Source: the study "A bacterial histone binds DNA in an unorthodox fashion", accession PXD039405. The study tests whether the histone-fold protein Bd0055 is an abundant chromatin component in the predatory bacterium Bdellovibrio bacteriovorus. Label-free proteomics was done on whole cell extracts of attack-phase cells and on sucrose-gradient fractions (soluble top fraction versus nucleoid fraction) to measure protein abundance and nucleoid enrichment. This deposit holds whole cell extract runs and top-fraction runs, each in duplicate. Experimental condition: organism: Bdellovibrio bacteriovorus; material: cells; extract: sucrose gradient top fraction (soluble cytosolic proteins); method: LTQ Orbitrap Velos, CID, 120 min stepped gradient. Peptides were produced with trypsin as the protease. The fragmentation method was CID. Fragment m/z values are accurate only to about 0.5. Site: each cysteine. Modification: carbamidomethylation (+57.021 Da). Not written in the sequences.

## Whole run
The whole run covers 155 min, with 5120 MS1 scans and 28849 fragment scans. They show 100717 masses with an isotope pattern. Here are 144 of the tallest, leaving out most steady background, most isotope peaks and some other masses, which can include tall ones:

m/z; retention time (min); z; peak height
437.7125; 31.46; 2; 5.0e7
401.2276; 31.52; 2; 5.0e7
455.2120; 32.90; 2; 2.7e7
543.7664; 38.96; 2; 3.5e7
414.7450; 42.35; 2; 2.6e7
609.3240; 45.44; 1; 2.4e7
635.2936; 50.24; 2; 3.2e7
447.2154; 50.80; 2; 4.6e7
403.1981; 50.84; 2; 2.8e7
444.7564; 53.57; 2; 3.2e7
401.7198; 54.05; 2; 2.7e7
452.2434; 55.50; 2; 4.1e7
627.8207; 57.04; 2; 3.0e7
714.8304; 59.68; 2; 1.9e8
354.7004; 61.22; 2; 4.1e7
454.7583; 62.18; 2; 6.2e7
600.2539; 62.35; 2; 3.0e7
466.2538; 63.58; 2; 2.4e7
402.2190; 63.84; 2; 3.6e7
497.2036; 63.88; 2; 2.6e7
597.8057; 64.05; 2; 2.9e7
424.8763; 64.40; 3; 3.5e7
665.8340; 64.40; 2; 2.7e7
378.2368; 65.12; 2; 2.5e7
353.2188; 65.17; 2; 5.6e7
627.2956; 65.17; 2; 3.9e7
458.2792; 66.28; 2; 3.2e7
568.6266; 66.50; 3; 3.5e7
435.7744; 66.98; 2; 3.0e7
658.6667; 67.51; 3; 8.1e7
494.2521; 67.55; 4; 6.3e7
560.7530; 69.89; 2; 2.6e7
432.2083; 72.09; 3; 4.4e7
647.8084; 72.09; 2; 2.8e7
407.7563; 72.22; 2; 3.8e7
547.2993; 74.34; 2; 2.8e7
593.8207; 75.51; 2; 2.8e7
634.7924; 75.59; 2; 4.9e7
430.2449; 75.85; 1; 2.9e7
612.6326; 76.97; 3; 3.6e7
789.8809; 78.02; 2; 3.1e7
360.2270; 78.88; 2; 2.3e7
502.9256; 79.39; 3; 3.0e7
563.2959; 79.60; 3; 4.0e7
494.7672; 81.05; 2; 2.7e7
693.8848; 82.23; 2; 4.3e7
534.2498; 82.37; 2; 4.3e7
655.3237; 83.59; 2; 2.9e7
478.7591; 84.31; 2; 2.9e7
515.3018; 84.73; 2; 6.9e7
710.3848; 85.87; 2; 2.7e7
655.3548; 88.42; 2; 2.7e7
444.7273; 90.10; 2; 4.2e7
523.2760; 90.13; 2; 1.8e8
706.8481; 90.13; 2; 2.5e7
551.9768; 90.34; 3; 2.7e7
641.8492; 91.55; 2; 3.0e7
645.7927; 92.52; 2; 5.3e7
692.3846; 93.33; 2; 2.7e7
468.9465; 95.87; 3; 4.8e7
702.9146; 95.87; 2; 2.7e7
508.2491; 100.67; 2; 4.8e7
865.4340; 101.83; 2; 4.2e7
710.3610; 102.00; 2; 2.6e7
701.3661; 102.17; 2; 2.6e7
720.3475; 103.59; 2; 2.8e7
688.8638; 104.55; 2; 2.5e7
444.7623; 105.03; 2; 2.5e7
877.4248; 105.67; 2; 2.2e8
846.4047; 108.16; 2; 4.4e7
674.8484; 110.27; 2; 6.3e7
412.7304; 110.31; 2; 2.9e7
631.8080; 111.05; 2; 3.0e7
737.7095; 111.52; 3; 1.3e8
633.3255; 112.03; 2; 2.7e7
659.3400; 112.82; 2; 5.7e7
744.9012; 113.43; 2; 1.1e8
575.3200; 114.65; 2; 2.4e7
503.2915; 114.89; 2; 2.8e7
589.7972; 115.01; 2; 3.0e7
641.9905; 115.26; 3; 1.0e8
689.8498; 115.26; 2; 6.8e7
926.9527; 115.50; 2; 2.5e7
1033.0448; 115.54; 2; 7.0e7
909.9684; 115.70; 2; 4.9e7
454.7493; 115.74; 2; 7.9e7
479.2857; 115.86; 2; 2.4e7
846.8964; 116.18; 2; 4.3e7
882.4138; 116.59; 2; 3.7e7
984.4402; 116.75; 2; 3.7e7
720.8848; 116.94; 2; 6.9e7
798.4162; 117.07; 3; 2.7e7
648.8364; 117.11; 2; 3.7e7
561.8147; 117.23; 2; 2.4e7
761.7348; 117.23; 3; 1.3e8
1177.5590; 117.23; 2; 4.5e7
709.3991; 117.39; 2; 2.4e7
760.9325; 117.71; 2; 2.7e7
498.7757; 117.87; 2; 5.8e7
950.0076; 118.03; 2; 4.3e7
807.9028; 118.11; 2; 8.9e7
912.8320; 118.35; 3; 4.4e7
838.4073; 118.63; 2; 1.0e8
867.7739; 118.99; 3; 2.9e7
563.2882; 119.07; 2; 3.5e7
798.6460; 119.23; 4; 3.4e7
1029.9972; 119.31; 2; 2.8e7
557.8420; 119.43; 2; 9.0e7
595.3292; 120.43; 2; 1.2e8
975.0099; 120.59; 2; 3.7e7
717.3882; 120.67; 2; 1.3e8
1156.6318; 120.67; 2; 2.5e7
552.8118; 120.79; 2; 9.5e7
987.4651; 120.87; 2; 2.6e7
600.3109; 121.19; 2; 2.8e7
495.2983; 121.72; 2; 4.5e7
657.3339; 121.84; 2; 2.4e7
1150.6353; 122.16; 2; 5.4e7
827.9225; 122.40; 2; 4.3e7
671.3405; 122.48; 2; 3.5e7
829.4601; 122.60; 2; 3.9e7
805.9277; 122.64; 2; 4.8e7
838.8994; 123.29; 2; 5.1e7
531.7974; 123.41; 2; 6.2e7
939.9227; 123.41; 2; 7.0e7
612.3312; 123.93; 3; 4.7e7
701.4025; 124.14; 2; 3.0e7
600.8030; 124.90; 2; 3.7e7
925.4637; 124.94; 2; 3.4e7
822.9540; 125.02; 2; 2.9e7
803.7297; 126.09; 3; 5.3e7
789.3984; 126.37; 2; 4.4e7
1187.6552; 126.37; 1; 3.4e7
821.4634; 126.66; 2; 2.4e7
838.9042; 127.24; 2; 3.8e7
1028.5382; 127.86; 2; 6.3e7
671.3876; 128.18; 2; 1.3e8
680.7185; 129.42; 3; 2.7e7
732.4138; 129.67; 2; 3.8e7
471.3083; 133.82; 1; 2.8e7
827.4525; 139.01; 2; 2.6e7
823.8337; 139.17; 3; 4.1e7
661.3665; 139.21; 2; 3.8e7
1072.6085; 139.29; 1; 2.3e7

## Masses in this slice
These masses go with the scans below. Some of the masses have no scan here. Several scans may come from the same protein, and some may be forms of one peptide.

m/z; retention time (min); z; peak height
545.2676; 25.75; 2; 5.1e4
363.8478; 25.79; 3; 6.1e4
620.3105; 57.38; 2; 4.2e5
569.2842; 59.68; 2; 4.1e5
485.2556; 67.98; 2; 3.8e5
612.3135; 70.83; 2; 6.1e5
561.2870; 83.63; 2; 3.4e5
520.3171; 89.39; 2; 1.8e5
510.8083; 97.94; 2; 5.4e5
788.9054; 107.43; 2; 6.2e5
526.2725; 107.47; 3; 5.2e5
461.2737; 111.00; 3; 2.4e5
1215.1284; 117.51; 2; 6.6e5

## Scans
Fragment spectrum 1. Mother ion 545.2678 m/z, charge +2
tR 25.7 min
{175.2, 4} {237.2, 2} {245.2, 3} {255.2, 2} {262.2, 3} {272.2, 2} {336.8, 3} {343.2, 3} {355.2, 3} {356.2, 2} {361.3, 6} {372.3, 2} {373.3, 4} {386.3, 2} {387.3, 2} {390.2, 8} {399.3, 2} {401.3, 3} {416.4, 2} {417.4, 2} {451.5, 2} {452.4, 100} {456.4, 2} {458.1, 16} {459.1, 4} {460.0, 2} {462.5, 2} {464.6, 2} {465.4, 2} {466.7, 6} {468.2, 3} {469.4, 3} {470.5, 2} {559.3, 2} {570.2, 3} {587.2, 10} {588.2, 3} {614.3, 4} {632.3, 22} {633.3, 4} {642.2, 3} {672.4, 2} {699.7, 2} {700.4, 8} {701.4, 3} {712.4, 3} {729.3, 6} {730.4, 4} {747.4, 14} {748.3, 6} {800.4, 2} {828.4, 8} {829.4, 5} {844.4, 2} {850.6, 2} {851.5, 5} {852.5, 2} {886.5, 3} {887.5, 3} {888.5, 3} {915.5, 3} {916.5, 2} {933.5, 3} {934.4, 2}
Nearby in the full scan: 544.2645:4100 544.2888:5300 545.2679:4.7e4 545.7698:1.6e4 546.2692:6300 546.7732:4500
Potential peptides:
1) ADRDEIQSR [confident, 99%]
Protein: Replication restart protein PriA (priA, Q6MGZ0)
Matched peaks: 175.2 (y1) | 245.2 (y2-NH3) | 262.2 (y2) | 343.2 (b3) | 373.3 (y3-NH3) | 390.2 (y3) | 452.4 (y7(2+)) | 458.1 (b4 or b8(2+)) | 559.3 (a5) | 570.2 (b5-NH3) | 587.2 (b5) | 588.2 (b5 M+1) | 614.3 (y5-H2O) | 632.3 (y5) | 633.3 (y5 M+1) | 700.4 (b6) | 701.4 (b6 M+1) | 729.3 (y6-H2O) | 747.4 (y6) | 748.3 (y6 M+1) | 828.4 (b7) | 829.4 (b7 M+1) | 886.5 (y7-NH3) | 887.5 (a8) | 915.5 (b8) | 916.5 (b8 M+1)

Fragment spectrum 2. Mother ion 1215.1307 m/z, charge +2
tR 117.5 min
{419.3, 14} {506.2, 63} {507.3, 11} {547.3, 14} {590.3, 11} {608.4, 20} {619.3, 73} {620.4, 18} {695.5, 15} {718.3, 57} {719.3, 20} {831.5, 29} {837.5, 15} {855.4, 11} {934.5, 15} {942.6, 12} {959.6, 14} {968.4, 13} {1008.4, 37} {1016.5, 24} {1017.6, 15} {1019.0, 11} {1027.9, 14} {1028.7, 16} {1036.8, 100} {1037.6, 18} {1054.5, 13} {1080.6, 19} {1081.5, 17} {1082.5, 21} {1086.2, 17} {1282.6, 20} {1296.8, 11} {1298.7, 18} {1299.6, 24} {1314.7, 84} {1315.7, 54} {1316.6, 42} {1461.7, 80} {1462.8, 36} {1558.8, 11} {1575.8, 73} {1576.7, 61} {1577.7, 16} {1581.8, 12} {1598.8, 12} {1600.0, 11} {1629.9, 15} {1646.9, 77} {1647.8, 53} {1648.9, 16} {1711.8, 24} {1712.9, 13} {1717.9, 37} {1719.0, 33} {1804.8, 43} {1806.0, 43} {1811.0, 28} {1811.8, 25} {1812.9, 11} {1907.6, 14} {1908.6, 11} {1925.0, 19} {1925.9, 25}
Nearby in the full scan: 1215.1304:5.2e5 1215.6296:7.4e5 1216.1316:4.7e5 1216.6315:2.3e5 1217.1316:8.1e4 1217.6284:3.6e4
Potential peptides:
1) NSGVGPLSAANFNSPGQIVISGSQK [confident, 99%]
Protein: Malonyl CoA-acyl carrier protein transacylase (fabD, Q6MLJ6)
Matched peaks: 419.3 (y4) | 506.2 (y5) | 507.3 (y5 M+1) | 608.4 (b7-NH3) | 619.3 (y6) | 620.4 (y6 M+1) | 695.5 (b8-NH3) | 718.3 (y7) | 719.3 (y7 M+1) | 831.5 (y8) | 837.5 (b10-NH3) | 959.6 (y9 or y19(2+)) | 968.4 (b11) | 1008.4 (y20(2+)) | 1016.5 (y10) | 1017.6 (y10 M+1) | 1036.8 (y21(2+)) | 1086.2 (y22(2+)) | 1299.6 (b14-NH3) | 1314.7 (y13) | 1315.7 (y13 M+1) | 1461.7 (y14) | 1462.8 (y14 M+1) | 1558.8 (y15-NH3) | 1575.8 (y15) | 1576.7 (y15 M+1) | 1581.8 (b17-NH3) | 1598.8 (b17) | 1600.0 (b17 M+1) | 1646.9 (y16) | 1647.8 (y16 M+1) | 1711.8 (b18) | 1712.9 (b18 M+1) | 1717.9 (y17) | 1719.0 (y17 M+1) | 1804.8 (y18) | 1806.0 (y18 M+1) | 1811.0 (b19) | 1811.8 (b19 M+1)

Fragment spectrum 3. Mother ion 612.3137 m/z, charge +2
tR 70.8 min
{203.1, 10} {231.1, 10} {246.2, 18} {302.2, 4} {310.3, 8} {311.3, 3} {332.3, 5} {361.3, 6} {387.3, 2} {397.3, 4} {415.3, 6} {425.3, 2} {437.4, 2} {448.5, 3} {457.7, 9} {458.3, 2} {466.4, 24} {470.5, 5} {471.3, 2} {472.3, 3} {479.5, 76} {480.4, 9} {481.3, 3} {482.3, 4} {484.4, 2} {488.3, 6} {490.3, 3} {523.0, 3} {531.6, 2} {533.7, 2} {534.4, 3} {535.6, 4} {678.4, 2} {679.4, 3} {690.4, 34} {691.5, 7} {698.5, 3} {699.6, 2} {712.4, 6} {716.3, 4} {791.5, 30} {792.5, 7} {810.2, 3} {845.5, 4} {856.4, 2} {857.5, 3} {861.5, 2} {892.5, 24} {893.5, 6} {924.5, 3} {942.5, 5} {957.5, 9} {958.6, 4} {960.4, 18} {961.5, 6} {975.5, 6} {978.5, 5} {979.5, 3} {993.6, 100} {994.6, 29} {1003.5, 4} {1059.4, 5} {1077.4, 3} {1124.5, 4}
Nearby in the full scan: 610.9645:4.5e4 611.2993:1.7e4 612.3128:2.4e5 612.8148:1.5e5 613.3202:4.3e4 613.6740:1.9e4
Potential peptides:
1) VMTTTSIEDVK [confident, 99%]
Protein: Malonyl CoA-acyl carrier protein transacylase (fabD, Q6MLJ6)
Matched peaks: 203.1 (a2) | 231.1 (b2) | 246.2 (y2) | 302.2 (y5(2+)) | 332.3 (b3) | 361.3 (y3) | 415.3 (b4-H2O) | 472.3 (y4-H2O) | 490.3 (y4) | 534.4 (b5) | 690.4 (y6) | 691.5 (y6 M+1) | 791.5 (y7) | 792.5 (y7 M+1) | 845.5 (b8-H2O) | 892.5 (y8) | 893.5 (y8 M+1) | 960.4 (b9-H2O) | 961.5 (b9-H2O M+1) | 975.5 (y9-H2O) | 978.5 (b9) | 979.5 (b9 M+1) | 993.6 (y9) | 994.6 (y9 M+1) | 1124.5 (y10)

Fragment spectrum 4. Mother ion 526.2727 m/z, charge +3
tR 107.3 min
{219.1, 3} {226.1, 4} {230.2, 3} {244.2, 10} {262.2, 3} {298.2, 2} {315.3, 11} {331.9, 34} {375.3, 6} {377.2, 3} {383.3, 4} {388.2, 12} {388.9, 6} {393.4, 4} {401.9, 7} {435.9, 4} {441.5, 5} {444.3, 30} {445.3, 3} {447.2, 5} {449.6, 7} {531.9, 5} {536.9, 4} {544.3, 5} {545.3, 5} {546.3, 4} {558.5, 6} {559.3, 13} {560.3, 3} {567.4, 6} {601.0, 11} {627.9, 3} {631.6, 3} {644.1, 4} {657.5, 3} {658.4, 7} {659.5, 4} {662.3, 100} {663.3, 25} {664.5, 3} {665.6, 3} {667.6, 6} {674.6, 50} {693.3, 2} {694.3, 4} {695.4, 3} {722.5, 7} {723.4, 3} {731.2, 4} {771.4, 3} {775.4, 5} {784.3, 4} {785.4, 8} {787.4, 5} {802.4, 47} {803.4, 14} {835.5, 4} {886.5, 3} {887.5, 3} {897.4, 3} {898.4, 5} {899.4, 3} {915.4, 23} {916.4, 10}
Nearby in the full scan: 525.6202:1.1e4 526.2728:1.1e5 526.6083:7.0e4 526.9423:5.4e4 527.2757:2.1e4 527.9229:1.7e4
Potential peptides:
1) DNFKPEAIFAEAPK [confident, 99%]
Protein: Malonyl CoA-acyl carrier protein transacylase (fabD, Q6MLJ6)
Matched peaks: 226.1 (y2-H2O) | 230.2 (b2) | 244.2 (y2) | 298.2 (y3-NH3) | 315.3 (y3) | 331.9 (y6(2+)) | 377.2 (b3) | 388.2 (y7(2+)) | 444.3 (y4) | 445.3 (y4 M+1) | 536.9 (y10(2+)) | 601.0 (y11(2+)) | 662.3 (y6) | 663.3 (y6 M+1) | 674.6 (y12(2+)) | 775.4 (y7) | 785.4 (b7-NH3) | 802.4 (b7) | 803.4 (b7 M+1) | 897.4 (b8-H2O) | 915.4 (b8) | 916.4 (b8 M+1)

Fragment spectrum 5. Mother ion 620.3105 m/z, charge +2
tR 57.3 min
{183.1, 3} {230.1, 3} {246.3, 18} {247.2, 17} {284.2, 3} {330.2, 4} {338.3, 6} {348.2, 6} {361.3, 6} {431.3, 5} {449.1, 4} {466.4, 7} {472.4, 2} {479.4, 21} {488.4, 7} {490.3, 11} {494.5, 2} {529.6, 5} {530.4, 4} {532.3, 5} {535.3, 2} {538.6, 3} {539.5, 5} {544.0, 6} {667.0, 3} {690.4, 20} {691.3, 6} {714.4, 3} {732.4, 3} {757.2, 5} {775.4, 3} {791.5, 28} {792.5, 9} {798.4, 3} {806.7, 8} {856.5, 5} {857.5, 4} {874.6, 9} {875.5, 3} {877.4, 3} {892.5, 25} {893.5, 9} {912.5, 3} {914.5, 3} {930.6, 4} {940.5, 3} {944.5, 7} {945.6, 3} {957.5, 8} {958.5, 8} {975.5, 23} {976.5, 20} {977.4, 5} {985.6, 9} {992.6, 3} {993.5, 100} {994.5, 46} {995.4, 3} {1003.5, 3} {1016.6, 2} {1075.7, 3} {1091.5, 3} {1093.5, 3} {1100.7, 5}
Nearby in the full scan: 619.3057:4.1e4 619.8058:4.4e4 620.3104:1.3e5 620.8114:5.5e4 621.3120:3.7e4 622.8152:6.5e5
Relative to scan 3, the neutral mass is about 15.99 Da heavier. The peaks in common include that scan's y2, y3, y4, y6, y7, y8 and y9. Moved by the same mass: scan 3's b2 to 247.2, b3 to 348.2.
Potential peptides:
1) VM[Oxidation]TTTSIEDVK [confident, 99%]
Protein: Malonyl CoA-acyl carrier protein transacylase (fabD, Q6MLJ6)
Matched peaks: 246.3 (y2) | 247.2 (b2) | 330.2 (b3-H2O) | 348.2 (b3) | 361.3 (y3) | 431.3 (b4-H2O) | 490.3 (y4) | 532.3 (b5-H2O) | 690.4 (y6) | 691.3 (y6 M+1) | 732.4 (b7-H2O) | 791.5 (y7) | 792.5 (y7 M+1) | 874.6 (y8-H2O) | 892.5 (y8) | 893.5 (y8 M+1) | 975.5 (y9-H2O) | 993.5 (y9) | 1093.5 (b10)

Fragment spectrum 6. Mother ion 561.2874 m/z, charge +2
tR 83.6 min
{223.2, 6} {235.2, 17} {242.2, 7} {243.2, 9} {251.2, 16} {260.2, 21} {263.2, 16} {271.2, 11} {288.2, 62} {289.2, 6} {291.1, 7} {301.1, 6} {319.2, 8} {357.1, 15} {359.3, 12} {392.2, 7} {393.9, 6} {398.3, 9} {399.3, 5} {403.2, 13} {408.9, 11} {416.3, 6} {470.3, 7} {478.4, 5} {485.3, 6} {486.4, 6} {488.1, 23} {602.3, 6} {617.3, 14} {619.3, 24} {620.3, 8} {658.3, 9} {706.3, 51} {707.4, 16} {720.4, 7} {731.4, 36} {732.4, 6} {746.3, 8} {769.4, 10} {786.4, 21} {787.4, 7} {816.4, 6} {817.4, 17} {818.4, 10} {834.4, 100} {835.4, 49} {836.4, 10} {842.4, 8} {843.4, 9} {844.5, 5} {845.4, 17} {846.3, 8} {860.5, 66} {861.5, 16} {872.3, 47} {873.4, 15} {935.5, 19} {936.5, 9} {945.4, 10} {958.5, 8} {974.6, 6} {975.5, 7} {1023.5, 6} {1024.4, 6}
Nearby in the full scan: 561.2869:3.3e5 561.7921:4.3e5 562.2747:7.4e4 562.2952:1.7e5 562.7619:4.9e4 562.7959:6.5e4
Potential peptides:
1) WTQSMEVLK [confident, 99%]
Protein: Malonyl CoA-acyl carrier protein transacylase (fabD, Q6MLJ6)
Matched peaks: 242.2 (y2-H2O) | 243.2 (y2-NH3) | 260.2 (y2) | 288.2 (b2) | 359.3 (y3) | 398.3 (b3-H2O) | 416.3 (b3) | 470.3 (y4-H2O) | 485.3 (b4-H2O) | 488.1 (y4) | 602.3 (y5-NH3) | 619.3 (y5) | 620.3 (y5 M+1) | 706.3 (y6) | 707.4 (y6 M+1) | 746.3 (b6-NH3) | 816.4 (y7-H2O) | 817.4 (y7-NH3) | 818.4 (y7-NH3 M+1) | 834.4 (y7) | 835.4 (y7 M+1) | 845.4 (b7-NH3) | 846.3 (b7-NH3 M+1) | 935.5 (y8) | 936.5 (y8 M+1) | 958.5 (b8-NH3) | 975.5 (b8)

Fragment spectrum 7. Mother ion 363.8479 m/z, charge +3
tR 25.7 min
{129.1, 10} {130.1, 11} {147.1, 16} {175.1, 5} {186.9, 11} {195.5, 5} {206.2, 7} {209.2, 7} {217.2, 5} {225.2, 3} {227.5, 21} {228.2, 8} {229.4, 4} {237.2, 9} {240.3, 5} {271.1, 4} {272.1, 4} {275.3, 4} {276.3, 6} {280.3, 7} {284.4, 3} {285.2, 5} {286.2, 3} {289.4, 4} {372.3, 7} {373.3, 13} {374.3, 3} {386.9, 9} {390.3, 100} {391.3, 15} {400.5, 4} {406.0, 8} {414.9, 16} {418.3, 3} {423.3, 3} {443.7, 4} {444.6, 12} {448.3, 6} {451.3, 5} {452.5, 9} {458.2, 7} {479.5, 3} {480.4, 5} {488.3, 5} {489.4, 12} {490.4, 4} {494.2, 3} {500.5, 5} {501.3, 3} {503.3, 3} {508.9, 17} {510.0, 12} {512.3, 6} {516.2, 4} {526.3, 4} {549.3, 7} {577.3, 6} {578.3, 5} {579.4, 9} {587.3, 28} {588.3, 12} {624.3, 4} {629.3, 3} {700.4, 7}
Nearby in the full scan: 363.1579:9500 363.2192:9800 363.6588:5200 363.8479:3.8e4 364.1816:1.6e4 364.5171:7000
The same neutral mass as scan 1, at another charge and at about the same time. Recurring here: scan 1's b5, b6, y1, y3 and y7(2+).
Potential peptides:
1) ADRDEIQSR [confident, 99%]
Protein: Replication restart protein PriA (priA, Q6MGZ0)
Matched peaks: 175.1 (y1) | 186.9 (b2) | 390.3 (y3) | 391.3 (y3 M+1) | 414.9 (b7(2+)) | 452.5 (y7(2+)) | 503.3 (y4) | 587.3 (b5) | 588.3 (b5 M+1) | 700.4 (b6)

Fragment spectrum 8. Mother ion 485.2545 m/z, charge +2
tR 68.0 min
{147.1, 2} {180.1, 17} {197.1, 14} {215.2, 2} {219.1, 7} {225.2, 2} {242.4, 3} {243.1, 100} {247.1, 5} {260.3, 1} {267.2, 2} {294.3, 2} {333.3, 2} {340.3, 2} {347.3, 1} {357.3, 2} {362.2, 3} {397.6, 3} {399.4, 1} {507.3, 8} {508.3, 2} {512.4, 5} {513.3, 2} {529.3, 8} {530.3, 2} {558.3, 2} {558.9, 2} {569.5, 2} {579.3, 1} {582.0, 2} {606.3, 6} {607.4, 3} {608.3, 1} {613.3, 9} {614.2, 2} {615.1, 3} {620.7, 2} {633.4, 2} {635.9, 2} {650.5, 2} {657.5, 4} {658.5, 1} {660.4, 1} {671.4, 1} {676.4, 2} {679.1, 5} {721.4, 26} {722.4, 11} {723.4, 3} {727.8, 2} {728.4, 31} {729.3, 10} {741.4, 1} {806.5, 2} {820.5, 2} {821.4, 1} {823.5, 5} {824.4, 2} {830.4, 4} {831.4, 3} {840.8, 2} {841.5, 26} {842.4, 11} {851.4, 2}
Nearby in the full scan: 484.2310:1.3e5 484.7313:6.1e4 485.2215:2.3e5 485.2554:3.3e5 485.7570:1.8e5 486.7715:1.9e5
Potential peptides:
1) KIDGDFFK [confident, 99%]
Protein: Malonyl CoA-acyl carrier protein transacylase (fabD, Q6MLJ6)
Matched peaks: 147.1 (y1) | 225.2 (b2-NH3) | 242.4 (b2) | 294.3 (y2) | 357.3 (b3) | 512.4 (b5-NH3) | 513.3 (b5-NH3 M+1) | 529.3 (b5) | 530.3 (b5 M+1) | 613.3 (y5) | 614.2 (y5 M+1) | 676.4 (b6) | 728.4 (y6) | 729.3 (y6 M+1) | 841.5 (y7) | 842.4 (y7 M+1)

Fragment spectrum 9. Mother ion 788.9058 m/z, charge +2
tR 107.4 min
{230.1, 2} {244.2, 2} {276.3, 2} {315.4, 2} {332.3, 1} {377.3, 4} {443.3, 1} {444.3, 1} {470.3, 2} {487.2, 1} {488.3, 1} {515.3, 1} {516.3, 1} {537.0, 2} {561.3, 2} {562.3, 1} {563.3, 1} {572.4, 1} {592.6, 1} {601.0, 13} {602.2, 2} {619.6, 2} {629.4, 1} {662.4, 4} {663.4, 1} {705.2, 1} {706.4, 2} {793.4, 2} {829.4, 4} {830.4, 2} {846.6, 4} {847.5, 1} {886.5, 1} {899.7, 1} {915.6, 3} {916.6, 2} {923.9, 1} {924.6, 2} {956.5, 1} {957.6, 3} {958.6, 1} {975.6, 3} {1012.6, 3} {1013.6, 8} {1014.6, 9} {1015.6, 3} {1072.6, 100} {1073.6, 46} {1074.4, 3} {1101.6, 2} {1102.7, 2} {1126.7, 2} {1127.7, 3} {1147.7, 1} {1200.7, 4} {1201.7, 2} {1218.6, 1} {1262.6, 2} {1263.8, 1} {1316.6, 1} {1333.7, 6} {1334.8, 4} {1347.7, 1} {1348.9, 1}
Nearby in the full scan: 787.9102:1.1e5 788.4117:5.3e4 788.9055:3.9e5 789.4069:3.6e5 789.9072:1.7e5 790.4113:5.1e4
The same neutral mass as scan 4, in a different charge state and at about the same time. Recurring here: scan 4's b2, b3, b8, y3, y6 and y11(2+).
Potential peptides:
1) DNFKPEAIFAEAPK [confident, 99%]
Protein: Malonyl CoA-acyl carrier protein transacylase (fabD, Q6MLJ6)
Matched peaks: 230.1 (b2) | 315.4 (y3) | 377.3 (b3) | 601.0 (y11(2+)) | 662.4 (y6) | 663.4 (y6 M+1) | 829.4 (y8-NH3) | 830.4 (y8-NH3 M+1) | 846.6 (y8) | 847.5 (y8 M+1) | 915.6 (b8) | 916.6 (b8 M+1) | 957.6 (y9-H2O) | 975.6 (y9) | 1072.6 (y10) | 1073.6 (y10 M+1) | 1200.7 (y11) | 1201.7 (y11 M+1) | 1262.6 (b11) | 1263.8 (b11 M+1) | 1333.7 (b12) | 1334.8 (b12 M+1)

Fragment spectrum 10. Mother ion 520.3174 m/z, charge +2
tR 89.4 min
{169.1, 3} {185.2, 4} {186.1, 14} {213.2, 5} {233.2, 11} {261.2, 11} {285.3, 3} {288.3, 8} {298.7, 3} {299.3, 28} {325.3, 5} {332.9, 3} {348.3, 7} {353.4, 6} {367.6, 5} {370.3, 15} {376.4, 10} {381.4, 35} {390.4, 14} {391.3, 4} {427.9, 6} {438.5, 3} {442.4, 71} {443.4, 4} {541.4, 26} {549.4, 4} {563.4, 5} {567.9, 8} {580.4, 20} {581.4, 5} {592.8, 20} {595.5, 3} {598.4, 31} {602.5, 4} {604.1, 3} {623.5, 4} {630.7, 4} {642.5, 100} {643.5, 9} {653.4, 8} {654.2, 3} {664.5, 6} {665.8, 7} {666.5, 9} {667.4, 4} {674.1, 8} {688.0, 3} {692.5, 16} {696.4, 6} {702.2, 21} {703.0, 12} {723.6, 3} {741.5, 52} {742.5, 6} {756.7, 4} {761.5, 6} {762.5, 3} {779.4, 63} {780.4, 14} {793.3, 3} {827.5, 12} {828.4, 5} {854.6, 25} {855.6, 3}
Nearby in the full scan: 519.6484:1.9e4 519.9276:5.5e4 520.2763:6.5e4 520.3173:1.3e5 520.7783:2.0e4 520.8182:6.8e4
Potential peptides:
1) GQLVTVPLGR [confident, 99%]
Protein: Replication restart protein PriA (priA, Q6MGZ0)
Matched peaks: 169.1 (b2-NH3) | 186.1 (b2) | 299.3 (b3) | 370.3 (a4) | 427.9 (y8(2+)) | 442.4 (y4) | 443.4 (y4 M+1) | 541.4 (y5) | 580.4 (b6-H2O) | 598.4 (b6) | 642.5 (y6) | 643.5 (y6 M+1) | 723.6 (y7-H2O) | 741.5 (y7) | 742.5 (y7 M+1) | 854.6 (y8) | 855.6 (y8 M+1)

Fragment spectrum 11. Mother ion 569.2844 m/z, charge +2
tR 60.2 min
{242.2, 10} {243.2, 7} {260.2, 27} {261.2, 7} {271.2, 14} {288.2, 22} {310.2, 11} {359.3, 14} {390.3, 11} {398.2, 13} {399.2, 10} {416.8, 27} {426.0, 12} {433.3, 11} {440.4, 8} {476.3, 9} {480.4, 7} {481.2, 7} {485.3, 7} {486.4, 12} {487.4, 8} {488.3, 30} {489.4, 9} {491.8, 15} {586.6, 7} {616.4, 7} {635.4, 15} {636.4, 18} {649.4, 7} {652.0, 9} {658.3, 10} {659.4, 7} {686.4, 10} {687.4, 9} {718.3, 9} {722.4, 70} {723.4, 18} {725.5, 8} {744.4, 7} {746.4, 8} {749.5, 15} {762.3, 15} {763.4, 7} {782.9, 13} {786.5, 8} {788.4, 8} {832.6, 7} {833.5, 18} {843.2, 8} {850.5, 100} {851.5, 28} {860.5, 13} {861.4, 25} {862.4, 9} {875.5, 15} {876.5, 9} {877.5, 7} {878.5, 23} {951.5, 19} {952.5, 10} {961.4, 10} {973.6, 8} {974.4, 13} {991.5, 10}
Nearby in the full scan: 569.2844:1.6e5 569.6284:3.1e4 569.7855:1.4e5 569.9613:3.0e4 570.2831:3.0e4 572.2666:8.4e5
Compared with scan 6, this peptide measures about 15.99 Da heavier. Recurring here: scan 6's b2, y2, y3 and y4. Moved by the same mass: scan 6's b8 to 991.5, y5 to 635.4, y6 to 722.4, y7 to 850.5, y8 to 951.5.
Potential peptides:
1) WTQSM[Oxidation]EVLK [confident, 99%]
Protein: Malonyl CoA-acyl carrier protein transacylase (fabD, Q6MLJ6)
Matched peaks: 242.2 (y2-H2O) | 260.2 (y2) | 288.2 (b2) | 359.3 (y3) | 398.2 (b3-H2O) | 426.0 (y7(2+)) | 476.3 (y8(2+)) | 485.3 (b4-H2O) | 488.3 (y4) | 489.4 (y4 M+1) | 635.4 (y5) | 722.4 (y6) | 723.4 (y6 M+1) | 762.3 (b6-NH3) | 763.4 (b6-NH3 M+1) | 832.6 (y7-H2O) | 833.5 (y7-NH3) | 850.5 (y7) | 851.5 (y7 M+1) | 860.5 (b7-H2O) | 861.4 (b7-NH3) | 862.4 (b7-NH3 M+1) | 878.5 (b7) | 951.5 (y8) | 952.5 (y8 M+1) | 973.6 (b8-H2O) | 974.4 (b8-NH3) | 991.5 (b8)

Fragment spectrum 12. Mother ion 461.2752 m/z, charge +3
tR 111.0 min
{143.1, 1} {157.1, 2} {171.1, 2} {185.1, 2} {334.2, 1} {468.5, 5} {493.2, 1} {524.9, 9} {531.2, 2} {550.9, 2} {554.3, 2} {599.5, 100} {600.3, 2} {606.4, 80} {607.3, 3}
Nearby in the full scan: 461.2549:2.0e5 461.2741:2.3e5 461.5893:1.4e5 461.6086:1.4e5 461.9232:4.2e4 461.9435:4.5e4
Potential peptides:
1) ALPDIEVIDLRK [probable, 90%]
Protein: Replication restart protein PriA (priA, Q6MGZ0)
Matched peaks: 157.1 (a2) | 185.1 (b2) | 550.9 (y9(2+)) | 599.5 (y10(2+))

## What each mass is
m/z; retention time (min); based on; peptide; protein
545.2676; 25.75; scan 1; ADRDEIQSR; priA
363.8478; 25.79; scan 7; ADRDEIQSR; priA
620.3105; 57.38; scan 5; VM[Oxidation]TTTSIEDVK; fabD
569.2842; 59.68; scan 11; WTQSM[Oxidation]EVLK; fabD
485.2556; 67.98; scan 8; KIDGDFFK; fabD
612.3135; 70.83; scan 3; VMTTTSIEDVK; fabD
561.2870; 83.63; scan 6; WTQSMEVLK; fabD
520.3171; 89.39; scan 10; GQLVTVPLGR; priA
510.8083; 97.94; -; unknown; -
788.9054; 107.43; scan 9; DNFKPEAIFAEAPK; fabD
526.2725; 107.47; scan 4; DNFKPEAIFAEAPK; fabD
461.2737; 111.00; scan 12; ALPDIEVIDLRK; priA
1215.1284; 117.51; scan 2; NSGVGPLSAANFNSPGQIVISGSQK; fabD

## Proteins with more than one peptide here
- Scans 1, 7, 10 and 12: 3 peptides of Replication restart protein PriA (priA, Q6MGZ0). These scans cover residues 30-39, 314-325 and 453-461 of its 681 residues.
- Scans 2, 3, 4, 5, 6, 8, 9 and 11: 5 peptides of Malonyl CoA-acyl carrier protein transacylase (fabD, Q6MLJ6). These scans cover residues 151-175, 182-195, 265-273 and 295-313 of its 324 residues.